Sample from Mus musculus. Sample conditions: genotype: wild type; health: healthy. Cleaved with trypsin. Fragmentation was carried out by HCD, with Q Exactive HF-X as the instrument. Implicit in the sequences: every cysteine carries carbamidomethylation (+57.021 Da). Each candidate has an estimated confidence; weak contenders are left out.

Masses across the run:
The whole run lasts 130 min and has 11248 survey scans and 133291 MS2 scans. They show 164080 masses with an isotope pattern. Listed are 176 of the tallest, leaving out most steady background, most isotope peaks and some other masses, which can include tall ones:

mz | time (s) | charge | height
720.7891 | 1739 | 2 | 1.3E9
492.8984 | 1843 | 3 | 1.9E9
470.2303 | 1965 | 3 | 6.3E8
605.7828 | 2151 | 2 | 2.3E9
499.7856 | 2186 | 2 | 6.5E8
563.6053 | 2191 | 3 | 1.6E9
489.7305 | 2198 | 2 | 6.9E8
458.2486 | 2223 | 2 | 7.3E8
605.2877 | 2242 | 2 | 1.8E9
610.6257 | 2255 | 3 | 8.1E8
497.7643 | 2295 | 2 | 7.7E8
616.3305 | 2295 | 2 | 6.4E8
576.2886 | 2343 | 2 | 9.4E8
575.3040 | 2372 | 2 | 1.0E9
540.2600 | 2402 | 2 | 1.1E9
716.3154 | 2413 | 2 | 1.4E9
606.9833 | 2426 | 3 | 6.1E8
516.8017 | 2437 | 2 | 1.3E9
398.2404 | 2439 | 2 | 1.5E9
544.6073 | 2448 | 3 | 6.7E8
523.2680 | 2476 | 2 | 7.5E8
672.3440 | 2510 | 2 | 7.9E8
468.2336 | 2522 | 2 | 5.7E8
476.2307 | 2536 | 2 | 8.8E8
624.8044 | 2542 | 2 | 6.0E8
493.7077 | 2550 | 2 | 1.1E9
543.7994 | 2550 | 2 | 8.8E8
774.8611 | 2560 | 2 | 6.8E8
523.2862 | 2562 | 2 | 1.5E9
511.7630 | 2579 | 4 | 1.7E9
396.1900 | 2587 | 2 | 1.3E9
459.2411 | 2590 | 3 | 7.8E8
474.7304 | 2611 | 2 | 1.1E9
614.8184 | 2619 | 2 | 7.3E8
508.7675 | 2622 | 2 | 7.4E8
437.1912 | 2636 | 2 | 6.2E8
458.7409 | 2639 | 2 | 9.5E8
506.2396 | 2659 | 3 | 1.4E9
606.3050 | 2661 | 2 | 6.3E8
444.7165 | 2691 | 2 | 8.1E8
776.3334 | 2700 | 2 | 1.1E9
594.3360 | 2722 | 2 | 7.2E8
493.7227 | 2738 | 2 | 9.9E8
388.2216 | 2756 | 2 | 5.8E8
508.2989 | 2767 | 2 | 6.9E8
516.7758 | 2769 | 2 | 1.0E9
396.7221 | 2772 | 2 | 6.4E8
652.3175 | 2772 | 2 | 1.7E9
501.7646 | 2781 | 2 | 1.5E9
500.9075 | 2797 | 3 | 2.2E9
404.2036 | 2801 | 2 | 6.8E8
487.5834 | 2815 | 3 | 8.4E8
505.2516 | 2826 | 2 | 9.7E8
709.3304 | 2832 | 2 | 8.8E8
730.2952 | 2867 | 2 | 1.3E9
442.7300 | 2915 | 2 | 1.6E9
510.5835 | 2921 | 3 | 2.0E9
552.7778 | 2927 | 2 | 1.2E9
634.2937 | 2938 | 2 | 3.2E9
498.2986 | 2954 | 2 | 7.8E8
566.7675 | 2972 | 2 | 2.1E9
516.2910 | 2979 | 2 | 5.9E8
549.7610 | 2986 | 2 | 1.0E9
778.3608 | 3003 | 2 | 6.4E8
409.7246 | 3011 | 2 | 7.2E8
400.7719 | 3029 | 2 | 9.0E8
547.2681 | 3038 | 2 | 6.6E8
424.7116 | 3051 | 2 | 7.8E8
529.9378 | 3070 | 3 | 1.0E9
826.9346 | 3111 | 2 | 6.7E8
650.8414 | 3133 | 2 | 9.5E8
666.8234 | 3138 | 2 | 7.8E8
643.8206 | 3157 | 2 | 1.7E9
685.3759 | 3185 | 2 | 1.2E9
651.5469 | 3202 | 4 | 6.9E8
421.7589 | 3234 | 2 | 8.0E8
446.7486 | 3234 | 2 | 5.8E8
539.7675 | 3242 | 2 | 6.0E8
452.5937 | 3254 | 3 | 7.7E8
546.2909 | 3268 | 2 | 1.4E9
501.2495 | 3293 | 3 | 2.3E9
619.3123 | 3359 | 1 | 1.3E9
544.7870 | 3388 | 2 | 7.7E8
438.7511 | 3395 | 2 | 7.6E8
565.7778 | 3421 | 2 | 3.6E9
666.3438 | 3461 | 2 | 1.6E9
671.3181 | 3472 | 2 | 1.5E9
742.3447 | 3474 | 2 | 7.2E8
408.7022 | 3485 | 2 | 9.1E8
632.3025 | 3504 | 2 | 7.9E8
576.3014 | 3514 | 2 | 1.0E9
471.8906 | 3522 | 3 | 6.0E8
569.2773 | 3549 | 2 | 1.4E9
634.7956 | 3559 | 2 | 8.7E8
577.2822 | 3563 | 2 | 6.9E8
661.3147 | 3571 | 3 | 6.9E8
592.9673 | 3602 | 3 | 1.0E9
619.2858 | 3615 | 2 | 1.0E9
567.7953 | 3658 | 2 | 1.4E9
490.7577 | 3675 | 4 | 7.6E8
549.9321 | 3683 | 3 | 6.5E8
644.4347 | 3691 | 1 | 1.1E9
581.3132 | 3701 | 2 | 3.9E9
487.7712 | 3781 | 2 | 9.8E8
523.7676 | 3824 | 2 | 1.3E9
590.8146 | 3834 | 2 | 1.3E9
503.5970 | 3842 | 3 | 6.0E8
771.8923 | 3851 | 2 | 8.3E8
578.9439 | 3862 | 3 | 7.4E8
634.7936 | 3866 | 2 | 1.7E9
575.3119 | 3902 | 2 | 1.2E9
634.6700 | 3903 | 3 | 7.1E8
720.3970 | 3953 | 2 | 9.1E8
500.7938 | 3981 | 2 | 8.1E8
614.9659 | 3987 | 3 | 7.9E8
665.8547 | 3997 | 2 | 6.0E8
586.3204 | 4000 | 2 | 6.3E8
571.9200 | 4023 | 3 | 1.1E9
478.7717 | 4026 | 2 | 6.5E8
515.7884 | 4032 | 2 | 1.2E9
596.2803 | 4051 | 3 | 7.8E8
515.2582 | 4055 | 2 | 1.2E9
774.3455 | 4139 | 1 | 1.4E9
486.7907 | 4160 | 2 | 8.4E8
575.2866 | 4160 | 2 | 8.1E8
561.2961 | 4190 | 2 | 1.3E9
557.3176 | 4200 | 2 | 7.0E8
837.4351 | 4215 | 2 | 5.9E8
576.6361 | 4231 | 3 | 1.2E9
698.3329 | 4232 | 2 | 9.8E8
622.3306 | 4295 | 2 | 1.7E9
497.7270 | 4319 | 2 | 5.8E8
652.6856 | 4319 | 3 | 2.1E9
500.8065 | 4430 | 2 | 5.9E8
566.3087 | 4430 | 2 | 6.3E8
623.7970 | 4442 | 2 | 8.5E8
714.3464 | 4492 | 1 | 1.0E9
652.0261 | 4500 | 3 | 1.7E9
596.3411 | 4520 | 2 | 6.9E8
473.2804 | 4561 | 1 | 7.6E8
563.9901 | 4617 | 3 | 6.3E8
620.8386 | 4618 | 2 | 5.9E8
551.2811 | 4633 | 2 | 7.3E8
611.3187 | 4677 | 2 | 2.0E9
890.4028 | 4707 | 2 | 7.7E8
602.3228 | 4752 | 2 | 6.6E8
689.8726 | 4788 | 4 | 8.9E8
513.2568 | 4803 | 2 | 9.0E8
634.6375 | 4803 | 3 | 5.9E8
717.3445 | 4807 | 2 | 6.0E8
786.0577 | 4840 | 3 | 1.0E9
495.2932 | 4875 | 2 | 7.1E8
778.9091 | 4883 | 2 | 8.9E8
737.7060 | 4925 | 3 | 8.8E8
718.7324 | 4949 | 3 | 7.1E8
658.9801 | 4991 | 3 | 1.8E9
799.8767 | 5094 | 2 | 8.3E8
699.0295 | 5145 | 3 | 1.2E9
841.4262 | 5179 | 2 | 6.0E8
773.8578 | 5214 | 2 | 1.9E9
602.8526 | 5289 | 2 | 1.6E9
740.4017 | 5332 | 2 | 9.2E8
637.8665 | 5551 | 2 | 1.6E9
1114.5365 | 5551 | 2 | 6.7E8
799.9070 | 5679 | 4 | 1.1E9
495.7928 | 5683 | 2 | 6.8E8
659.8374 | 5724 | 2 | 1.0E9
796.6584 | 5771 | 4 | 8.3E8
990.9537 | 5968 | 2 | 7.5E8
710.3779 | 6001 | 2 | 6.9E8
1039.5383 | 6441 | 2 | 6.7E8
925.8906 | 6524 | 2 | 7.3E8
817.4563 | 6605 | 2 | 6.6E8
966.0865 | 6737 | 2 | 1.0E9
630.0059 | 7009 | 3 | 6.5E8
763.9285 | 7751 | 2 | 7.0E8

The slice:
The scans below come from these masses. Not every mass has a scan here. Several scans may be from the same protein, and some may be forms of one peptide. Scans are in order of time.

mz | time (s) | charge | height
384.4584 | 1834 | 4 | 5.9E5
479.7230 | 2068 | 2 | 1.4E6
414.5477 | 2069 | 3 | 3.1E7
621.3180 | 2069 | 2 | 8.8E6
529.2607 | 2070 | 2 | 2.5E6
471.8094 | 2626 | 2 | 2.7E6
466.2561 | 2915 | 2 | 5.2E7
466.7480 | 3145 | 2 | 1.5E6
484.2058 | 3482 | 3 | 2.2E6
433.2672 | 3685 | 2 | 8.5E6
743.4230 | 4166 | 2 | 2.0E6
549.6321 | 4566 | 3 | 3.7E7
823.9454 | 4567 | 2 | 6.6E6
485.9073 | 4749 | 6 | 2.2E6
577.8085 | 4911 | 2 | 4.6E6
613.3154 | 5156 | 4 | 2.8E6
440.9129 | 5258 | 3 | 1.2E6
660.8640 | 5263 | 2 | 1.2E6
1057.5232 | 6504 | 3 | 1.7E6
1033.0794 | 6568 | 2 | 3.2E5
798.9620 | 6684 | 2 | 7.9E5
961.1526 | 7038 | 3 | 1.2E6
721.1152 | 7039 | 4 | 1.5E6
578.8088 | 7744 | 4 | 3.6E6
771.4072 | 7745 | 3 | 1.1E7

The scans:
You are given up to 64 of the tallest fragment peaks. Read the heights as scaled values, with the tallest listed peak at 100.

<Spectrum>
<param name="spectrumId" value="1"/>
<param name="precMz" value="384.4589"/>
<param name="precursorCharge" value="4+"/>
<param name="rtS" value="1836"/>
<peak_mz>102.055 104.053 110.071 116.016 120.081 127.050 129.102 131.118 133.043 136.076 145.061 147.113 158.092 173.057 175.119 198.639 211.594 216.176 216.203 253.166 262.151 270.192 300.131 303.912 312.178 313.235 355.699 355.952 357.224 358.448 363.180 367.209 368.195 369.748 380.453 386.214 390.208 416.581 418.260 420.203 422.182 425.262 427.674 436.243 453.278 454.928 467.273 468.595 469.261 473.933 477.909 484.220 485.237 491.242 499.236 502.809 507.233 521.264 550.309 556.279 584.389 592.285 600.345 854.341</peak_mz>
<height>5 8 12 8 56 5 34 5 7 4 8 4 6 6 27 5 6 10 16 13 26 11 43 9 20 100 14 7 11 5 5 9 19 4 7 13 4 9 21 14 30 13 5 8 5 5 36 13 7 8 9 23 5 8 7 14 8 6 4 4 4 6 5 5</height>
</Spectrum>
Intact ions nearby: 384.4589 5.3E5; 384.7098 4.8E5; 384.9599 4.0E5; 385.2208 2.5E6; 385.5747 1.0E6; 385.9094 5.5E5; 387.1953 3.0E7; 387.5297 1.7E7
Peptide candidates:
- DGDDKNRPVIIHR - 99%
Assigned peaks: 175.119 -> y1, 312.178 -> y2, 355.699 -> y12^4, 502.809 -> y8^2, 425.262 -> y3, 110.071 -> imm(H), 416.581 -> y10^3, 473.933 -> y12^3, 145.061 -> a2, 355.952 -> y12^4 iso1, 499.236 -> b9^2, 173.057 -> b2, 158.092 -> y1-NH3, 454.928 -> y11^3

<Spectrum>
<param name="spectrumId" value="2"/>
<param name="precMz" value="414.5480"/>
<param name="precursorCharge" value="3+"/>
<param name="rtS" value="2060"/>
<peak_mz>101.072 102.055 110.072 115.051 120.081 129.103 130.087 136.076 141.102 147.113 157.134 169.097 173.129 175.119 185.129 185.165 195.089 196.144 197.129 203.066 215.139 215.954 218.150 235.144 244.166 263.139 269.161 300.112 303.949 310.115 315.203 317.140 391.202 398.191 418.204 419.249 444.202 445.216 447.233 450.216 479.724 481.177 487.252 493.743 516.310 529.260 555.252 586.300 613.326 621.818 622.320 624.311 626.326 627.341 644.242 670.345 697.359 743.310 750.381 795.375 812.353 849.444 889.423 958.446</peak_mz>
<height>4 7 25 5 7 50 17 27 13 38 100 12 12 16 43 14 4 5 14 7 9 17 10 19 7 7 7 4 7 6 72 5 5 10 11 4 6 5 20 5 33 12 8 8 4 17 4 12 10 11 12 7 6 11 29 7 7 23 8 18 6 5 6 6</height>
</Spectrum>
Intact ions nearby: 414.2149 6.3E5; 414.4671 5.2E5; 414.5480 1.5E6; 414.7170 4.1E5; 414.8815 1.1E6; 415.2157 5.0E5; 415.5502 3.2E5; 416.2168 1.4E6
Peptide candidates:
- ALVYGNHGDPAK - 99%
Assigned peaks: 157.134 -> a2, 315.203 -> y3, 129.103 -> y1-H2O, 185.129 -> b2, 147.113 -> y1, 479.724 -> y9^2, 136.076 -> imm(Y), 110.072 -> imm(H), 235.144 -> internal VY-CO, 795.375 -> y8, 529.260 -> y10^2, 130.087 -> y1-NH3, 141.102 -> internal PA-CO, 169.097 -> internal PA, 398.191 -> y8^2, 218.150 -> y2, 487.252 -> y5, 624.311 -> y6, 263.139 -> internal VY, 958.446 -> y9, 310.115 -> internal HGD, 195.089 -> internal HG

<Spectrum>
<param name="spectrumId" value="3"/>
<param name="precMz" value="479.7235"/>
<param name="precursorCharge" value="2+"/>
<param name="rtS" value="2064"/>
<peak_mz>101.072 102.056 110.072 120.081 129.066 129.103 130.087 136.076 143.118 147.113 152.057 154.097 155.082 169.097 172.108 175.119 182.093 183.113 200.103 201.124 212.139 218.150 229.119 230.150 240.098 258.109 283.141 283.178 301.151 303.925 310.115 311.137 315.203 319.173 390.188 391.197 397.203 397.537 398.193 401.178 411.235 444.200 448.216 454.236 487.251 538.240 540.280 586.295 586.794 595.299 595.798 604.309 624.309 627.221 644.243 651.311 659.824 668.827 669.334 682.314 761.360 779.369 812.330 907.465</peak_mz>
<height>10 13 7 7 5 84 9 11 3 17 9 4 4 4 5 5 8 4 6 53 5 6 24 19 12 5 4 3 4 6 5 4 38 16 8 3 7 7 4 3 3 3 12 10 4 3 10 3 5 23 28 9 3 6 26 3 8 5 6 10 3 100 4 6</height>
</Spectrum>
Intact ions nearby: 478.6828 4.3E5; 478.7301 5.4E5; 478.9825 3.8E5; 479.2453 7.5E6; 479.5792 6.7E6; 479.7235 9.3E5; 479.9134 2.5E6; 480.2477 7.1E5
Relative to scan 2, this peptide measures about 283.19 Da lighter. The two peak together, so the shorter may have broken off the longer in the ion source. Recurring here: scan 2's y1, y2, y3, y5, y6 and y8^2.
Peptide candidates:
- YGNHGDPAK - 99%
Assigned peaks: 129.103 -> y1-H2O, 201.124 -> y2-NH3, 315.203 -> y3, 644.243 -> b6, 147.113 -> y1, 136.076 -> imm(Y), 130.087 -> y1-NH3, 110.072 -> imm(H), 218.150 -> y2, 627.221 -> b6-NH3, 310.115 -> internal HGD, 812.330 -> b8, 487.251 -> y5, 398.193 -> y8^2, 624.309 -> y6

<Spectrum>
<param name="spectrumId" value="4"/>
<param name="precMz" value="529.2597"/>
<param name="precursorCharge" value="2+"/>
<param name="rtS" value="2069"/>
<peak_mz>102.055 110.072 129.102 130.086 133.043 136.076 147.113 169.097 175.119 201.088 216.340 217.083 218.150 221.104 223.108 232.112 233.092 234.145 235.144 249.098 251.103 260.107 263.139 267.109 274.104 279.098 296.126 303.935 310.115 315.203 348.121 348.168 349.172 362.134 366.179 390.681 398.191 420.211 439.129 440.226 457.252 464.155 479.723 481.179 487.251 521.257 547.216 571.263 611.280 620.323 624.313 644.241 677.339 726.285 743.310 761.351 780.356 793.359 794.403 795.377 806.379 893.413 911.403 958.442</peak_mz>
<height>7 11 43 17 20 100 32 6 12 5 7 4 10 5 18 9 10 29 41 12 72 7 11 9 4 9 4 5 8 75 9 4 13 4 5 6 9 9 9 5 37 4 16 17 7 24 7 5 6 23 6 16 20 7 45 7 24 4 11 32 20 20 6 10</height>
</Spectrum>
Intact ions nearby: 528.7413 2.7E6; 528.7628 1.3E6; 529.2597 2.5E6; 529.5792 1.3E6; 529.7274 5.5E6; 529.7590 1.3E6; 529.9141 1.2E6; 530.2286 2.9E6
Against scan 3, the neutral mass is about 99.07 Da heavier. The two peak together, so the shorter may have broken off the longer in the ion source. The peaks in common include scan 3's y1, y2, y3, y5, y6 and y8^2. Moved by the same mass: scan 3's b6 to 743.310 (b7 here), b8 to 911.403 (b9 here).
Peptide candidates:
- VYGNHGDPAK - 99%
Assigned peaks: 136.076 -> imm(Y), 315.203 -> y3, 743.310 -> b7, 129.102 -> y1-H2O, 235.144 -> a2, 795.377 -> y8, 147.113 -> y1, 130.086 -> y1-NH3, 479.723 -> y9^2, 110.072 -> imm(H), 263.139 -> b2, 958.442 -> y9, 218.150 -> y2, 398.191 -> y8^2, 310.115 -> internal HGD, 487.251 -> y5, 726.285 -> b7-NH3, 169.097 -> internal PA, 911.403 -> b9, 624.313 -> y6, 571.263 -> b5

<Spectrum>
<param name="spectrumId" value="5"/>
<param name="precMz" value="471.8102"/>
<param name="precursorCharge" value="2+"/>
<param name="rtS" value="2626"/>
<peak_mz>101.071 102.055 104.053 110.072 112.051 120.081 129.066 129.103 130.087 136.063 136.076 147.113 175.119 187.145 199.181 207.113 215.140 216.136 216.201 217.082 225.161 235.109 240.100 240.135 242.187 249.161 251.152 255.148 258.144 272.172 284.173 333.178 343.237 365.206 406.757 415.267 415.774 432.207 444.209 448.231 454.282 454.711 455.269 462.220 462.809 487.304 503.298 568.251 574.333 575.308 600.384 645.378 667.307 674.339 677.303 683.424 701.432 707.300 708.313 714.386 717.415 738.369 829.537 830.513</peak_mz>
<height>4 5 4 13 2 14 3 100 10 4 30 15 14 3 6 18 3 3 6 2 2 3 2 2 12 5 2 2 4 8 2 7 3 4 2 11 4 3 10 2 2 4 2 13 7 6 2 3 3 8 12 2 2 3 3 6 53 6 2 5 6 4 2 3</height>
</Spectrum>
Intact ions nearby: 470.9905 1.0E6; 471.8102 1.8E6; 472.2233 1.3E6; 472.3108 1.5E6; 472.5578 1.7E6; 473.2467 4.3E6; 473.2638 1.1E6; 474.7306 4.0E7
Peptide candidates:
- LKTINVVR - 98%
Assigned peaks: 701.432 -> y6, 175.119 -> y1, 242.187 -> b2, 600.384 -> y5, 415.267 -> y7^2, 462.809 -> prec-H2O^2, 487.304 -> y4, 683.424 -> y6-H2O, 343.237 -> b3, 406.757 -> y7-NH3^2, 225.161 -> b2-NH3

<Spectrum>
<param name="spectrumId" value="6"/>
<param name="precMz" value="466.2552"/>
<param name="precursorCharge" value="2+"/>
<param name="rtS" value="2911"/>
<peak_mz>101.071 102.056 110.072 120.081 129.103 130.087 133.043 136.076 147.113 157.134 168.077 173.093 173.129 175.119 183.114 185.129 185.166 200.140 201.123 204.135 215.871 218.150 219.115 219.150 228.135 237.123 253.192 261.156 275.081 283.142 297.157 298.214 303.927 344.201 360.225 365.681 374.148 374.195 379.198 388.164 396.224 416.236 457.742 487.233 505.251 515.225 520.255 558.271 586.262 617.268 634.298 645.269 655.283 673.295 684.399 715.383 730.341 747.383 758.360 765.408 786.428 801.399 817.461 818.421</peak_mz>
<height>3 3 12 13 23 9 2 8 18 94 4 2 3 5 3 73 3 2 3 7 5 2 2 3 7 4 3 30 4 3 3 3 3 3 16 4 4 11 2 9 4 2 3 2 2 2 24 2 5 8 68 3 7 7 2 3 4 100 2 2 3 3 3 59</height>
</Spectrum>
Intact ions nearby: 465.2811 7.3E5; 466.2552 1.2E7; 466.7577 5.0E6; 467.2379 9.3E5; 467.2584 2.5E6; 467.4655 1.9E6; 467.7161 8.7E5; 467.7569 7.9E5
Peptide candidates:
- LALNCVGGK - 99%
Assigned peaks: 747.383 -> y7, 157.134 -> a2, 185.129 -> b2, 634.298 -> y6, 818.421 -> y8, 261.156 -> y3, 520.255 -> y5, 129.103 -> y1-H2O, 147.113 -> y1, 360.225 -> y4, 374.195 -> y7^2, 130.087 -> y1-NH3, 388.164 -> internal LNC, 617.268 -> y6-NH3, 228.135 -> internal LN, 204.135 -> y2, 275.081 -> internal NC, 365.681 -> y7-NH3^2, 374.148 -> internal NCV, 298.214 -> b3, 801.399 -> y8-NH3, 457.742 -> prec-NH3^2, 133.043 -> imm(C(cam)), 200.140 -> internal LN-CO, 487.233 -> internal LNCV

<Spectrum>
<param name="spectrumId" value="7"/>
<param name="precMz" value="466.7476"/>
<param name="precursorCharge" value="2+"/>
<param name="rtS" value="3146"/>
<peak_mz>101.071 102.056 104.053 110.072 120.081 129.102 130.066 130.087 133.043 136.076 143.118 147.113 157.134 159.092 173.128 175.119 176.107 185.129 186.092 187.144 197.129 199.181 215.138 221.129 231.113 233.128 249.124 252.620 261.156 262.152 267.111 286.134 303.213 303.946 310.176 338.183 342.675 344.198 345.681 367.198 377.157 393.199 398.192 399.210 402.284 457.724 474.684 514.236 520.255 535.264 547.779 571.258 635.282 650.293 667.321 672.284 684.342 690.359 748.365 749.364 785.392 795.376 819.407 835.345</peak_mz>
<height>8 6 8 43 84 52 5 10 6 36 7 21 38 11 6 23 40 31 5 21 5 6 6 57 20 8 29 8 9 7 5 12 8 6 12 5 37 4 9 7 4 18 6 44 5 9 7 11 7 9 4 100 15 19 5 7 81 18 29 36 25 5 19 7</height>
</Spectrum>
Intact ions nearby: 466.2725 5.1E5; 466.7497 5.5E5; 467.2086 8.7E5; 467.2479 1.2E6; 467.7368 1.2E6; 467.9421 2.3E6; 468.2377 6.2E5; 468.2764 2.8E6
Relative to scan 6, this peptide measures about 0.98 Da heavier. The peaks in common include scan 6's b2, y1, y3 and y5. Moved by the same mass: scan 6's y6 to 635.282, y7 to 748.365, y8 to 819.407.
Peptide candidates:
- LALN(deam)CVGGK - 90%
Assigned peaks: 129.102 -> y1-H2O, 157.134 -> a2, 185.129 -> b2, 748.365 -> y7, 147.113 -> y1, 819.407 -> y8, 635.282 -> y6, 130.087 -> y1-NH3, 261.156 -> y3, 520.255 -> y5, 133.043 -> imm(C(cam))

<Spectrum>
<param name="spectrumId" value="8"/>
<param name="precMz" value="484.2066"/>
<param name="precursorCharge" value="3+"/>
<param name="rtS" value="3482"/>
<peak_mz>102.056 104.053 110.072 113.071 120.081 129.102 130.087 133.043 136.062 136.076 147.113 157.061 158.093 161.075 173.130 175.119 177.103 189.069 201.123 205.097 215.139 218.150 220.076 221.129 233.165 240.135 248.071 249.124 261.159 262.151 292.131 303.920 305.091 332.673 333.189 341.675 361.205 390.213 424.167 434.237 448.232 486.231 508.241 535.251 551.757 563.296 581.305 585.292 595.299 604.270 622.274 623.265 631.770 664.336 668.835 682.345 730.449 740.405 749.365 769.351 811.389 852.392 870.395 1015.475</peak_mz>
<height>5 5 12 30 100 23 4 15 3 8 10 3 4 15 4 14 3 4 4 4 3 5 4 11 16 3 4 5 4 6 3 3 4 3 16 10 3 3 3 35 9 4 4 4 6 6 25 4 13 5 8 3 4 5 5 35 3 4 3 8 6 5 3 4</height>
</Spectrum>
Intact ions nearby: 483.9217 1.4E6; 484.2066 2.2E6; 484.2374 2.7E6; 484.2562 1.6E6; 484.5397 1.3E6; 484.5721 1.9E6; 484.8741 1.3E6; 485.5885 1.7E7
Peptide candidates:
- GMCSGFEPHSWR - 99%
Assigned peaks: 120.081 -> imm(F), 682.345 -> y5, 133.043 -> imm(C(cam)), 161.075 -> a2, 175.119 -> y1, 110.072 -> imm(H), 341.675 -> y5^2, 448.232 -> y3, 551.757 -> y9^2, 811.389 -> y6, 102.056 -> imm(E), 104.053 -> imm(M), 664.336 -> y5-H2O, 220.076 -> internal CS-CO, 248.071 -> internal CS, 1015.475 -> y8, 205.097 -> internal GF, 508.241 -> y8^2, 305.091 -> internal CSG, 189.069 -> b2, 631.770 -> y10^2, 585.292 -> y4, 158.093 -> y1-NH3, 292.131 -> internal SGF, 177.103 -> internal GF-CO, 623.265 -> y10-NH3^2, 332.673 -> y5-H2O^2
Looks chimeric with: KQYDSFTFTASR (3+), giving 262.151 -> y2, 333.189 -> y3, 434.237 -> y4, 535.251 -> b4, 581.305 -> y5, 769.351 -> b6, 870.395 -> b7

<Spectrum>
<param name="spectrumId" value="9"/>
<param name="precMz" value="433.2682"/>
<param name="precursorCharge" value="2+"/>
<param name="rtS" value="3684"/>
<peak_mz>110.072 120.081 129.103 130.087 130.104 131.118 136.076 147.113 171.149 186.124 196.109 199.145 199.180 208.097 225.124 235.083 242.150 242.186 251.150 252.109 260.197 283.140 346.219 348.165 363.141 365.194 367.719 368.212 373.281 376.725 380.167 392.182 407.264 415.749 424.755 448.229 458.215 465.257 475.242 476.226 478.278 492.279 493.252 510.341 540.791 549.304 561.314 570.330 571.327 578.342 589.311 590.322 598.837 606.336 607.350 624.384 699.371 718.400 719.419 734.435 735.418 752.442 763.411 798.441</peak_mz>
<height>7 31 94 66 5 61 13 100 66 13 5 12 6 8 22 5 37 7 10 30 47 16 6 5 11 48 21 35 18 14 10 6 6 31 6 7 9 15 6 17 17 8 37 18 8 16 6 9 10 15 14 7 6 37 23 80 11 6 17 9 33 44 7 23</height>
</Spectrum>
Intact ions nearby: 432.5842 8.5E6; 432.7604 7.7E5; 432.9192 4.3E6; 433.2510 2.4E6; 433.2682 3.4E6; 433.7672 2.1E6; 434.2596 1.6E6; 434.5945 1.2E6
Peptide candidates:
- LQNHILK - 70%
- LQNIHLK - 5%
Assigned peaks, assuming the first: 147.113 -> y1, 129.103 -> y1-H2O, 624.384 -> y5, 130.087 -> y1-NH3, 365.194 -> internal NHI, 260.197 -> y2, 752.442 -> y6, 242.150 -> b2, 493.252 -> b4, 606.336 -> b5, 368.212 -> y6-NH3^2, 735.418 -> y6-NH3, 252.109 -> internal NH, 225.124 -> b2-NH3, 510.341 -> y4, 373.281 -> y3, 719.419 -> b6, 476.226 -> b4-NH3, 478.278 -> internal NHIL, 465.257 -> a4, 578.342 -> a5, 376.725 -> y6^2, 589.311 -> b5-NH3, 380.167 -> internal QNH, 251.150 -> internal HI, 110.072 -> imm(H), 242.186 -> y2-H2O, 424.755 -> prec-NH3^2, 475.242 -> b4-H2O
Looks chimeric with: VVNGKVEYFLK (3+), giving 199.145 -> b2, 407.264 -> y3, 570.330 -> y4, 699.371 -> y5, 798.441 -> y6

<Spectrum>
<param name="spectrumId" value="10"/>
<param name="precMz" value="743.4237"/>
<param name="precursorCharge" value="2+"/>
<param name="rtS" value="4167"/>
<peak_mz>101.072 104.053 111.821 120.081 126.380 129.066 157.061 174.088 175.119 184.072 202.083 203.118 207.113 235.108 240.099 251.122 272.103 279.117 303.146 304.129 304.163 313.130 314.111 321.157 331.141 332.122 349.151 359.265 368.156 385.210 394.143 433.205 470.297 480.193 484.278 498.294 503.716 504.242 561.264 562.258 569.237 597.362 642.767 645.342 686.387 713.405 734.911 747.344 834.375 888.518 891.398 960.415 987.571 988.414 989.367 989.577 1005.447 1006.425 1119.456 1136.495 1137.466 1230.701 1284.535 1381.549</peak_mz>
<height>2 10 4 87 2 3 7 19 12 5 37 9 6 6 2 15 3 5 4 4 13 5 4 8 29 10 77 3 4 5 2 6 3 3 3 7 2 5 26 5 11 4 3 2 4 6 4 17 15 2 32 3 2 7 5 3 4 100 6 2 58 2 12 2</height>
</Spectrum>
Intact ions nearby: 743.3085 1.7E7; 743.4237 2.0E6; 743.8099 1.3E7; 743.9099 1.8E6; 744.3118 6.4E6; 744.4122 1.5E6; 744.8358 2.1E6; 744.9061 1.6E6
Peptide candidates:
- LCGLRLRLAEQ(deam)R - 50%
Assigned peaks: 331.141 -> b3, 304.163 -> y2, 175.119 -> y1, 433.205 -> y3, 713.405 -> b6, 504.242 -> y4, 313.130 -> b3-H2O, 734.911 -> prec-NH3^2, 303.146 -> a3

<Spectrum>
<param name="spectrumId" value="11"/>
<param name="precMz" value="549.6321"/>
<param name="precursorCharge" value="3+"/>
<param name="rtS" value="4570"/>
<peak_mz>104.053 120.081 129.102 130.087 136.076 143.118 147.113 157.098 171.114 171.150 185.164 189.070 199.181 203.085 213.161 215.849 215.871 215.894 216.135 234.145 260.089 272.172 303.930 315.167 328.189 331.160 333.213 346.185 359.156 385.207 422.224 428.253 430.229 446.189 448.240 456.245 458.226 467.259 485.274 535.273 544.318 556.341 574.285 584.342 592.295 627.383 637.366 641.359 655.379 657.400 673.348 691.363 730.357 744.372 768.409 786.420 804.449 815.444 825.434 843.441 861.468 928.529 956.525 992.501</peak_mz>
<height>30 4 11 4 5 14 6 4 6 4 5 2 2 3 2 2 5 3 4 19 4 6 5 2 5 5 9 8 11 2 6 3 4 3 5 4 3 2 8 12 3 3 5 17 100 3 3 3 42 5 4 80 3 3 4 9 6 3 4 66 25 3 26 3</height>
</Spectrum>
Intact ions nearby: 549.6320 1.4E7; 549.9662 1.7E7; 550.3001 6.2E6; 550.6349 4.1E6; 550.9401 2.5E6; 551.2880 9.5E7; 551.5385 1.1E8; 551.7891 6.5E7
Peptide candidates:
- KADIGVAMGIVGSDVSK - 99%
Assigned peaks: 592.295 -> y6, 691.363 -> y7, 843.441 -> b9, 655.379 -> b7, 104.053 -> imm(M), 956.525 -> b10, 861.468 -> y9, 234.145 -> y2, 584.342 -> b6, 143.118 -> internal IG-CO, 535.273 -> y5, 129.102 -> y1-H2O, 359.156 -> internal VGSD, 333.213 -> y3, 786.420 -> b8, 346.185 -> y7^2, 485.274 -> b5, 171.114 -> internal IG, 147.113 -> y1, 804.449 -> y8, 422.224 -> b9^2, 448.240 -> y4, 574.285 -> y6-H2O, 185.164 -> internal IV-CO, 328.189 -> b7^2, 430.229 -> y4-H2O, 260.089 -> internal GSD, 216.135 -> y2-H2O, 673.348 -> y7-H2O, 825.434 -> b9-H2O, 157.098 -> internal GV, 130.087 -> y1-NH3, 768.409 -> b8-H2O, 627.383 -> a7, 992.501 -> y10, 928.529 -> a10, 637.366 -> b7-H2O, 815.444 -> a9, 203.085 -> internal AM, 428.253 -> b4, 189.070 -> internal MG, 213.161 -> internal IV, 315.167 -> b3, 467.259 -> b5-H2O, 385.207 -> internal DIGV

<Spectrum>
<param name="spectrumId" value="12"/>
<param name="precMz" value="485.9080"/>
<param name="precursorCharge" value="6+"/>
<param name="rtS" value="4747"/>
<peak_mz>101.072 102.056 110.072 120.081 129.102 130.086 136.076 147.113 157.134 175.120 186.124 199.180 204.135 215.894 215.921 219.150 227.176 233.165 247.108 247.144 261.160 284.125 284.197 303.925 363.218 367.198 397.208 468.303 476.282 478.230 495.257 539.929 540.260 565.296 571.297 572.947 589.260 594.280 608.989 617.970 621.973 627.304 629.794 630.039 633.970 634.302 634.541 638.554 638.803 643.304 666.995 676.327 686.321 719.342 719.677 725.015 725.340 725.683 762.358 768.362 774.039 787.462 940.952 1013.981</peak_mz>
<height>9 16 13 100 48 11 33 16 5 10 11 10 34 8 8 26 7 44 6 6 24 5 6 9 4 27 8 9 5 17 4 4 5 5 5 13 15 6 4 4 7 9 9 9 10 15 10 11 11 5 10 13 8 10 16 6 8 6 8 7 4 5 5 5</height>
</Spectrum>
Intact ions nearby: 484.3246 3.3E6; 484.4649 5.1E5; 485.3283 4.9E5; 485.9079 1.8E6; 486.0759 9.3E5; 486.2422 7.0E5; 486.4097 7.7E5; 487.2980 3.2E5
Peptide candidates:
- IFVGGIKEDTEEHHLRDYFEQYGK - 60%
Assigned peaks: 120.081 -> imm(F), 129.102 -> y1-H2O, 233.165 -> a2, 204.135 -> y2, 136.076 -> imm(Y), 367.198 -> y3, 219.150 -> internal FV-CO, 261.160 -> b2, 478.230 -> y4-NH3, 147.113 -> y1, 102.056 -> imm(E), 110.072 -> imm(H), 130.086 -> y1-NH3, 186.124 -> y2-H2O, 101.072 -> imm(Q), 594.280 -> y9-H2O^2, 247.144 -> internal FV, 495.257 -> y4

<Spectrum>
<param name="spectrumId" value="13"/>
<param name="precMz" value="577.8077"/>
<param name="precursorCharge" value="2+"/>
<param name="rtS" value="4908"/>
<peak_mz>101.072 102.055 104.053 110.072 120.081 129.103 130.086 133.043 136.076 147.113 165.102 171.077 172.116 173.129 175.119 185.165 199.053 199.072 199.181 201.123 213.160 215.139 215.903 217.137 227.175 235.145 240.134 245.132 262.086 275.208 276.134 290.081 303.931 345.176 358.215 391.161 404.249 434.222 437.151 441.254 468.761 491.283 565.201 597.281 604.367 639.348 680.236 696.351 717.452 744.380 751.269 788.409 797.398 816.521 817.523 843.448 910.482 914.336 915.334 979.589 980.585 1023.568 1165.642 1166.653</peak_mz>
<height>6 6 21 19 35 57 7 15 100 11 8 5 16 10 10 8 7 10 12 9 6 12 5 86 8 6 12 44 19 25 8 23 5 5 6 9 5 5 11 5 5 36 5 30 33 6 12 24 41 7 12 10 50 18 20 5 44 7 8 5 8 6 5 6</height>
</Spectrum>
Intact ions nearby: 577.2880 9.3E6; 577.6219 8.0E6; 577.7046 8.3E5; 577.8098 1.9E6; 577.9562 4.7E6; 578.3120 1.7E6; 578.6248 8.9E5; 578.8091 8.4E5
Peptide candidates:
- MLLTVYCVR - 95%
Assigned peaks: 136.076 -> imm(Y), 217.137 -> a2, 797.398 -> y6, 245.132 -> b2, 910.482 -> y7, 597.281 -> y4, 696.351 -> y5, 104.053 -> imm(M), 133.043 -> imm(C(cam)), 175.119 -> y1, 358.215 -> b3, 1023.568 -> y8, 441.254 -> b4-H2O, 434.222 -> y3

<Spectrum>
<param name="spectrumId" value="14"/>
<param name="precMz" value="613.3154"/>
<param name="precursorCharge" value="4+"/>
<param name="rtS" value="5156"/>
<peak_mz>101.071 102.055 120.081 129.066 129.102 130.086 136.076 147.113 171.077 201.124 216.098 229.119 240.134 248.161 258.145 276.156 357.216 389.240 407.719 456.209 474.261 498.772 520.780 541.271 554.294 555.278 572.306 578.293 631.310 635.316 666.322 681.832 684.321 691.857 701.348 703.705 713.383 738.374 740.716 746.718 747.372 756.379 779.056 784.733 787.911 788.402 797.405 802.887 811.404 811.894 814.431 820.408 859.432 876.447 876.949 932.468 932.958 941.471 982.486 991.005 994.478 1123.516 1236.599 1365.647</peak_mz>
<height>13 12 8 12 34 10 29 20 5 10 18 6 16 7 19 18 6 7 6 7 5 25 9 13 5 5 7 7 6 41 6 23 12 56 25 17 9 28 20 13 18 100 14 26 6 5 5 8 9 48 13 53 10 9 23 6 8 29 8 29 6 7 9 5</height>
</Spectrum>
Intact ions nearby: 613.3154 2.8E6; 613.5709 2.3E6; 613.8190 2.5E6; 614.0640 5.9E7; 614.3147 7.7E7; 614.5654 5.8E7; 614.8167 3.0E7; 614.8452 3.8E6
Peptide candidates:
- LKDLGADYVLTEEELRMPETK - 90%
Assigned peaks: 129.102 -> y1-H2O, 136.076 -> imm(Y), 738.374 -> y12^2, 681.832 -> y11^2, 147.113 -> y1, 102.055 -> imm(E), 130.086 -> y1-NH3, 876.447 -> b8, 713.383 -> b7, 248.161 -> y2, 357.216 -> b3, 229.119 -> y4-NH3^2, 631.310 -> y10^2, 787.911 -> y13^2, 474.261 -> y4
Looks chimeric with: TNEKVELQELNDRFANYIEK (4+), giving 216.098 -> b2, 276.156 -> y2, 389.240 -> y3, 572.306 -> b5, 701.348 -> b6, 814.431 -> b7

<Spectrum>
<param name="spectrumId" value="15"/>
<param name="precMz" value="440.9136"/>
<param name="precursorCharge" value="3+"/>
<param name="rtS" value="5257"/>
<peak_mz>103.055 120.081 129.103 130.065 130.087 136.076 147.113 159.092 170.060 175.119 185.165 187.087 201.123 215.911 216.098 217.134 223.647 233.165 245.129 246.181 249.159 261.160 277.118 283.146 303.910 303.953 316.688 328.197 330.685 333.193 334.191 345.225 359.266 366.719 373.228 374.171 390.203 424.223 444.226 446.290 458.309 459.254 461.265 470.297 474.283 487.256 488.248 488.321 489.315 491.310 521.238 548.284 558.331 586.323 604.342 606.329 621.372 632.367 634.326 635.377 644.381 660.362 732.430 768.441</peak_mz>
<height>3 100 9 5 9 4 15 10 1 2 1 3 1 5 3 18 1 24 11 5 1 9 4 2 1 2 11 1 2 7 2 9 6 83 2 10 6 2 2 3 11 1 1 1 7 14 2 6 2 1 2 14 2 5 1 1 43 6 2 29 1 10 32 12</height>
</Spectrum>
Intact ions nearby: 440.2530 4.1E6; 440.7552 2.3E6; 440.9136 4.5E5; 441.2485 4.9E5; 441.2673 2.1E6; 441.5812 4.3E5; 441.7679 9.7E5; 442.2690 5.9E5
Peptide candidates:
- LRGFWLSQWK - 99%
Assigned peaks: 120.081 -> imm(F), 147.113 -> y1, 548.284 -> y4, 159.092 -> imm(W), 660.362 -> b5, 129.103 -> y1-H2O, 130.087 -> y1-NH3, 333.193 -> y2, 474.283 -> b4, 632.367 -> a5, 446.290 -> a4, 330.685 -> b5^2, 424.223 -> y6^2, 444.226 -> y3-NH3
Looks chimeric with: FPFELVK (2+), giving 245.129 -> b2, 246.181 -> y2, 359.266 -> y3, 521.238 -> b4, 634.326 -> b5, 635.377 -> y5, 732.430 -> y6

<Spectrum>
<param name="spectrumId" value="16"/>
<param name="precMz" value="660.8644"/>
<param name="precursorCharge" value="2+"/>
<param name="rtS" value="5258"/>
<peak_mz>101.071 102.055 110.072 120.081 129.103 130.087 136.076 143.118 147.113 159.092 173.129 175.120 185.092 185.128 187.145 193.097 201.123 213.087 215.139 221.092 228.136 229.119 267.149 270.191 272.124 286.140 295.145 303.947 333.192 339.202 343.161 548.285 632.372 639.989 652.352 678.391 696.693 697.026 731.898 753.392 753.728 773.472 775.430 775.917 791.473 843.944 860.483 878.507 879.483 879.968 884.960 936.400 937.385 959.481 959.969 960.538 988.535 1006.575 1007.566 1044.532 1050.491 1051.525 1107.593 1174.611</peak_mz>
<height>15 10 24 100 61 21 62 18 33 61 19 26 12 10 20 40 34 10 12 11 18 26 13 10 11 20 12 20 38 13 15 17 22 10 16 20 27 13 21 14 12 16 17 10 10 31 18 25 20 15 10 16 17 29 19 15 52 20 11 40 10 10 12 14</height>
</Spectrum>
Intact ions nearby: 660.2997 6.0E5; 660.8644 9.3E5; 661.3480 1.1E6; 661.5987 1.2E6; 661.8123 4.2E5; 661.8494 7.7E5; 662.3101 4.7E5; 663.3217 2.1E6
Same neutral mass as scan 15, at another charge and at about the same time. The peaks in common include that scan's y1, y2 and y4.
Peptide candidates:
- LRGFWLSQWK - 99%
Assigned peaks: 120.081 -> imm(F), 129.103 -> y1-H2O, 159.092 -> imm(W), 988.535 -> b8, 333.192 -> y2, 147.113 -> y1, 130.087 -> y1-NH3, 860.483 -> b7, 548.285 -> y4, 652.352 -> prec-NH3^2, 101.071 -> imm(Q), 960.538 -> a8, 1174.611 -> b9, 270.191 -> b2, 1051.525 -> y8

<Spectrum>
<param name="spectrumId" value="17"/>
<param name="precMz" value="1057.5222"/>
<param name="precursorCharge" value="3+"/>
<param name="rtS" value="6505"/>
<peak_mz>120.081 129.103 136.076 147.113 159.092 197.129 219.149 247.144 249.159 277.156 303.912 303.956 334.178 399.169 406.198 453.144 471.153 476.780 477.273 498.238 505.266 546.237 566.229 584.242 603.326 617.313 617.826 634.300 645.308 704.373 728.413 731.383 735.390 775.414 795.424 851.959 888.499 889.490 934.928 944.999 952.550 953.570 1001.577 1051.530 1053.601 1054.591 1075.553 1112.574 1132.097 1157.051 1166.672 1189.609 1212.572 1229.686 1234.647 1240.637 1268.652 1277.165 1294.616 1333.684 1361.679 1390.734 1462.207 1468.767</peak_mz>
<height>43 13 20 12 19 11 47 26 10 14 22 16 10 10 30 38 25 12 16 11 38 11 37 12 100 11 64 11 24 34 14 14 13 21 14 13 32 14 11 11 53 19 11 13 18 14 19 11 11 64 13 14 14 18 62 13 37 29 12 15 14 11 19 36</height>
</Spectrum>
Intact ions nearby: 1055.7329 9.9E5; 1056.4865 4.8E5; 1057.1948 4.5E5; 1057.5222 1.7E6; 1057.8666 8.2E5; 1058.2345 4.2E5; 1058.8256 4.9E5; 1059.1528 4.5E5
Peptide candidates:
- VFSN(deam)GEGTDINFWIQAGVPGASLRDDLYK - 65%
- VFSNGEGTDINFWIQAGVPGASLRDDLYK via the M+1 peak - 25%
Assigned peaks, assuming the first: 617.826 -> y11^2, 1234.647 -> y11, 219.149 -> a2, 120.081 -> imm(F), 505.266 -> y8^2, 1268.652 -> y23^2, 247.144 -> b2, 136.076 -> imm(Y), 159.092 -> imm(W), 1075.553 -> y19^2, 1361.679 -> y25^2, 1189.609 -> y21^2, 731.383 -> y14^2, 795.424 -> y15^2, 129.103 -> y1-H2O, 1051.530 -> prec-H2O^3, 851.959 -> y16^2, 147.113 -> y1, 944.999 -> y17^2, 1390.734 -> y13, 1132.097 -> y20^2, 334.178 -> b3

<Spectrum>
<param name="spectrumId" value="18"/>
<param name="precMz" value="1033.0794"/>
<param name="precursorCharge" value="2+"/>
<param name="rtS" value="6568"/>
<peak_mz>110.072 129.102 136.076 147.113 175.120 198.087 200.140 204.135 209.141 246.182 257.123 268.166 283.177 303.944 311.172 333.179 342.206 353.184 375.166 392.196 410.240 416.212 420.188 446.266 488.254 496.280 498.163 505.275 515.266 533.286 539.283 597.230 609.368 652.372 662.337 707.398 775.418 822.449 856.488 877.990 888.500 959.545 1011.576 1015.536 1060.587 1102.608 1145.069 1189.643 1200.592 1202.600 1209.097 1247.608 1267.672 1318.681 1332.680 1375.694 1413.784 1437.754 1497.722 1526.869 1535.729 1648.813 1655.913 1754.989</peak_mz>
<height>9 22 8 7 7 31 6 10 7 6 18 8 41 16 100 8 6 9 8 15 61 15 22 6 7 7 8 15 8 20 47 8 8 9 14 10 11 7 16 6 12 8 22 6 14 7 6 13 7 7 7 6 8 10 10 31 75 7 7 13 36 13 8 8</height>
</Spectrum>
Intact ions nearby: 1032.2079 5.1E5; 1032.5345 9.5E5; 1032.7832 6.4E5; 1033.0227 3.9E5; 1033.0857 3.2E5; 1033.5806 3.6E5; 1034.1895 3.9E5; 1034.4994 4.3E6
Peptide candidates:
- (carb)-PGIVELPTLEELKVEEVK - 40%
Assigned peaks: 311.172 -> b3, 1413.784 -> y12, 410.240 -> b4, 539.283 -> b5, 283.177 -> a3, 198.087 -> b2, 129.102 -> y1-H2O, 1526.869 -> y13, 707.398 -> y12^2, 652.372 -> b6, 1754.989 -> y15, 1655.913 -> y14, 1102.608 -> y9, 147.113 -> y1, 877.990 -> y15^2, 246.182 -> y2

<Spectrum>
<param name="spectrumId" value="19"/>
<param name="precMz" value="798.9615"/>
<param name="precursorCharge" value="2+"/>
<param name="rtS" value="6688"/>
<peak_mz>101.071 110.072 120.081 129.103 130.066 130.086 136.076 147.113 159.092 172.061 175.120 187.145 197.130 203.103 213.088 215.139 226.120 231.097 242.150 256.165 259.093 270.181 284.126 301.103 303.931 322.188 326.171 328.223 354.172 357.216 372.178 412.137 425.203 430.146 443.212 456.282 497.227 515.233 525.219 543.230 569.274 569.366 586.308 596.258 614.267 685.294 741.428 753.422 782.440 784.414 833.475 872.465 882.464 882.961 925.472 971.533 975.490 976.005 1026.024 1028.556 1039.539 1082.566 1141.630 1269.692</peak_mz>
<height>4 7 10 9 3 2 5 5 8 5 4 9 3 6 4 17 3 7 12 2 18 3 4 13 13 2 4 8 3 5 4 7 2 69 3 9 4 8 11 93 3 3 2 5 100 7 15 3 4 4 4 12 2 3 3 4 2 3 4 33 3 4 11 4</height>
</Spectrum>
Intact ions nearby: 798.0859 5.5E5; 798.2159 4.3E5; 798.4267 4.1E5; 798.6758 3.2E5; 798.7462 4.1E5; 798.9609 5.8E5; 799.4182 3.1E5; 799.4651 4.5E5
Peptide candidates:
- TLLQIGVMPLLNER - 99%
Assigned peaks: 1028.556 -> y9, 215.139 -> b2, 741.428 -> y6, 872.465 -> y7, 1141.630 -> y10, 187.145 -> a2, 456.282 -> b4, 328.223 -> b3, 1269.692 -> y11, 101.071 -> imm(Q), 971.533 -> y8, 175.120 -> y1, 270.181 -> internal IGV, 197.130 -> b2-H2O, 569.366 -> b5

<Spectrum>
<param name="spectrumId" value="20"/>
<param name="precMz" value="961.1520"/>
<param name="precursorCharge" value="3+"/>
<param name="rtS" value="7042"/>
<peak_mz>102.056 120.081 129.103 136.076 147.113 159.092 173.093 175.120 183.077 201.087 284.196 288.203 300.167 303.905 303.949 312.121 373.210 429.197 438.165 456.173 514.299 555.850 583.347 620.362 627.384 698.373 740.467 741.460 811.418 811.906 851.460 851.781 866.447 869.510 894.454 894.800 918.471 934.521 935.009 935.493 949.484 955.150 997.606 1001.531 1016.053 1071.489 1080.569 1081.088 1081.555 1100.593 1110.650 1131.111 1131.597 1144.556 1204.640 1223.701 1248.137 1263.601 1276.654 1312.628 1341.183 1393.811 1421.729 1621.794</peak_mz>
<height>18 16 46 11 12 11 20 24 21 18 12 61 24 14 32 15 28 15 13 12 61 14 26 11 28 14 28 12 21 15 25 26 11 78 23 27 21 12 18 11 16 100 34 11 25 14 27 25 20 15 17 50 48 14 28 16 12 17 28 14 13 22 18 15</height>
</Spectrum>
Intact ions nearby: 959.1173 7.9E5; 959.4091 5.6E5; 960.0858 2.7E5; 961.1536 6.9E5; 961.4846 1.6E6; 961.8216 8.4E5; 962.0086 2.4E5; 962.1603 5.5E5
Peptide candidates:
- EAEGSFTEYEKEIEELKELLPEIR - 99%
Assigned peaks: 955.150 -> prec-H2O^3, 869.510 -> y7, 288.203 -> y2, 514.299 -> y4, 1131.111 -> y18^2, 997.606 -> y8, 740.467 -> y6, 627.384 -> y5, 1204.640 -> y19^2, 1276.654 -> y21^2, 1080.569 -> y17^2, 1016.053 -> y16^2, 175.120 -> y1, 894.454 -> y22^3, 183.077 -> b2-H2O, 173.093 -> a2, 201.087 -> b2, 102.056 -> a1, 120.081 -> imm(F), 312.121 -> b3-H2O, 555.850 -> y9^2, 1071.489 -> b18^2, 1341.183 -> y22^2, 934.521 -> y15^2, 1248.137 -> y20^2, 456.173 -> b5-H2O, 136.076 -> imm(Y), 620.362 -> y10^2

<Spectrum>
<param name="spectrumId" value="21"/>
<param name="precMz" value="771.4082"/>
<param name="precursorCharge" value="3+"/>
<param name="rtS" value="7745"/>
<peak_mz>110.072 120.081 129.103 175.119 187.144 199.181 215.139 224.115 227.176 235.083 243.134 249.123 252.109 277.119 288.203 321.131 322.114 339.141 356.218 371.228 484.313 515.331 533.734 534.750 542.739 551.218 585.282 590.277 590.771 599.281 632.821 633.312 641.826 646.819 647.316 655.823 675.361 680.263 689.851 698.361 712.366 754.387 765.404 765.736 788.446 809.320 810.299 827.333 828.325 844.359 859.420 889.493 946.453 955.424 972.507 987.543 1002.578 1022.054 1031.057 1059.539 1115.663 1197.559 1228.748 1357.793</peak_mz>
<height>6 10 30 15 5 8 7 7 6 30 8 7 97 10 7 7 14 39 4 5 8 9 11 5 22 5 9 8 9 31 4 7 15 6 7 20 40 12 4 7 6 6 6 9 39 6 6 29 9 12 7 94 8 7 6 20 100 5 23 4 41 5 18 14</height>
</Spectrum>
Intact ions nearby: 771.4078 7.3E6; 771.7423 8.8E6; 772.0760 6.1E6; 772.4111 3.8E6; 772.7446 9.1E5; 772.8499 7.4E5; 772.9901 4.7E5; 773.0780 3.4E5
Peptide candidates:
- NHSPDEFKELILTLCNLIR - 99%
Assigned peaks: 1002.578 -> y8, 252.109 -> b2, 889.493 -> y7, 1115.663 -> y9, 675.361 -> y5, 339.141 -> b3, 788.446 -> y6, 599.281 -> b10^2, 235.083 -> b2-NH3, 827.333 -> b7, 1031.057 -> y17^2, 542.739 -> b9^2, 987.543 -> y16^2, 655.823 -> b11^2, 1228.748 -> y10, 175.119 -> y1, 1357.793 -> y11, 322.114 -> b3-NH3, 680.263 -> b6, 533.734 -> b9-H2O^2, 120.081 -> imm(F), 277.119 -> internal EF, 515.331 -> y4, 590.771 -> b10-NH3^2, 765.736 -> prec-NH3^3, 199.181 -> internal LI-CO, 484.313 -> internal KELI, 590.277 -> b10-H2O^2, 243.134 -> internal EL, 647.316 -> b11-NH3^2, 215.139 -> internal LT, 224.115 -> a2, 321.131 -> b3-H2O, 249.123 -> internal EF-CO, 288.203 -> y2, 955.424 -> b8, 809.320 -> b7-H2O, 712.366 -> b12^2, 810.299 -> b7-NH3, 110.072 -> imm(H), 646.819 -> b11-H2O^2, 227.176 -> internal LI, 765.404 -> prec-H2O^3, 371.228 -> internal KEL, 551.218 -> b5, 1197.559 -> b10, 187.144 -> internal LT-CO, 1022.054 -> y17-H2O^2, 356.218 -> internal ELI

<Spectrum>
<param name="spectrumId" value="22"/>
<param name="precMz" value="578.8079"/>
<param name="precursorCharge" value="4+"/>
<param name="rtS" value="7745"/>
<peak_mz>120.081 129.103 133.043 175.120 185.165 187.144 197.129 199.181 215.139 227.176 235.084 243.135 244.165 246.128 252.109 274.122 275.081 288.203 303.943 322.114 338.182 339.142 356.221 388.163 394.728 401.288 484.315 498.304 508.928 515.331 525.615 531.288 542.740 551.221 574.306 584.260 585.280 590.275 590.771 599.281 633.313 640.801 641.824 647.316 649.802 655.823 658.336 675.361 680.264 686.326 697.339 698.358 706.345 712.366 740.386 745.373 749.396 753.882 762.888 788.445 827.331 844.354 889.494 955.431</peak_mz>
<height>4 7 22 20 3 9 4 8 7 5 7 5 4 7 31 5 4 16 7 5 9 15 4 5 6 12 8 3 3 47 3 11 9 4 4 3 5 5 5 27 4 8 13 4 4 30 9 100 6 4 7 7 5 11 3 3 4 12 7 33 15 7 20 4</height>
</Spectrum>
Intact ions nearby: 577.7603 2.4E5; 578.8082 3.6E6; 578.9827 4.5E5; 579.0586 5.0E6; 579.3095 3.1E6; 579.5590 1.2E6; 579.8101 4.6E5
Same neutral mass as scan 21, in a different charge state and at about the same time. The peaks in common include that scan's b11^2, b12^2, y1, y2, y4, y5, y6 and y7.
Peptide candidates:
- NHSPDEFKELILTLCNLIR - 99%
Assigned peaks: 675.361 -> y5, 515.331 -> y4, 788.445 -> y6, 252.109 -> b2, 655.823 -> b11^2, 599.281 -> b10^2, 133.043 -> imm(C(cam)), 889.494 -> y7, 175.120 -> y1, 288.203 -> y2, 827.331 -> b7, 339.142 -> b3, 753.882 -> b13-H2O^2, 401.288 -> y3, 712.366 -> b12^2, 338.182 -> y5^2, 187.144 -> internal LT-CO, 658.336 -> y5-NH3, 542.740 -> b9^2, 199.181 -> internal LI-CO, 484.315 -> internal KELI, 246.128 -> internal LC-CO, 215.139 -> internal LT, 235.084 -> b2-NH3, 762.888 -> b13^2, 680.264 -> b6, 394.728 -> y6^2, 227.176 -> internal LI, 243.135 -> internal EL, 274.122 -> internal LC, 590.771 -> b10-NH3^2, 388.163 -> internal LCN, 322.114 -> b3-NH3, 590.275 -> b10-H2O^2, 197.129 -> internal LT-H2O, 955.431 -> b8, 551.221 -> b5, 120.081 -> imm(F), 275.081 -> internal CN, 356.221 -> internal ELI, 647.316 -> b11-NH3^2, 574.306 -> prec-H2O^4, 498.304 -> y4-NH3, 508.928 -> b13^3

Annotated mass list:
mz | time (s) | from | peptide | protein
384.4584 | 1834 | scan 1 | DGDDKNRPVIIHR | Tars3
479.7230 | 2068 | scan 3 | YGNHGDPAK | Mecr
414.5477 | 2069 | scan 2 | ALVYGNHGDPAK | Mecr
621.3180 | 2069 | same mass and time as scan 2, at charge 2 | ALVYGNHGDPAK | Mecr
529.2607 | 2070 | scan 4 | VYGNHGDPAK | Mecr
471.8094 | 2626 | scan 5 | LKTINVVR | Mecr
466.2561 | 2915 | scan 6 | LALNCVGGK | Mecr
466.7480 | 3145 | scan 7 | LALN(deam)CVGGK | Mecr
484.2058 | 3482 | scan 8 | GMCSGFEPHSWR | Lmcd1
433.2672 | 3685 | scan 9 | LQNHILK (uncertain) | -
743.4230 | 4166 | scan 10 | LCGLRLRLAEQ(deam)R (only a guess) | Tars3, if the peptide is right
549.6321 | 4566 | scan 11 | KADIGVAMGIVGSDVSK | Atp1a1
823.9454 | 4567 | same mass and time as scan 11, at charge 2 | KADIGVAMGIVGSDVSK | Atp1a1
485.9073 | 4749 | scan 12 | IFVGGIKEDTEEHHLRDYFEQYGK (uncertain) | Hnrnpa1, if the peptide is right
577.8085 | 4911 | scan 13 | MLLTVYCVR | Ddi2 (or a close relative)
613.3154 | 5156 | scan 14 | LKDLGADYVLTEEELRMPETK | Mecr
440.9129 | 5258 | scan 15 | LRGFWLSQWK | Mecr
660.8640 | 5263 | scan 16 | LRGFWLSQWK | Mecr
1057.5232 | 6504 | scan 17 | VFSN(deam)GEGTDINFWIQAGVPGASLRDDLYK (uncertain) | Cpq
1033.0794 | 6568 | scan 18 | (carb)-PGIVELPTLEELKVEEVK (only a guess) | Ndufa8, if the peptide is right
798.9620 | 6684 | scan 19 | TLLQIGVMPLLNER | Pltp
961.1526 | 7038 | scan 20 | EAEGSFTEYEKEIEELKELLPEIR | Nasp
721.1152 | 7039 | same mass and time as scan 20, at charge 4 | EAEGSFTEYEKEIEELKELLPEIR | Nasp
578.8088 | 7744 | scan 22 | NHSPDEFKELILTLCNLIR | Mecr
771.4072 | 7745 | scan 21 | NHSPDEFKELILTLCNLIR | Mecr

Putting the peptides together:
- Scans 2, 3, 4, 5, 6, 7, 14, 15, 16, 21 and 22: 8 peptides of Enoyl-[acyl-carrier-protein] reductase, mitochondrial (Mecr, Q9DCS3). These scans cover residues 45-56, 209-216, 228-248, 259-267, 307-316 and 318-336 of its 373 residues.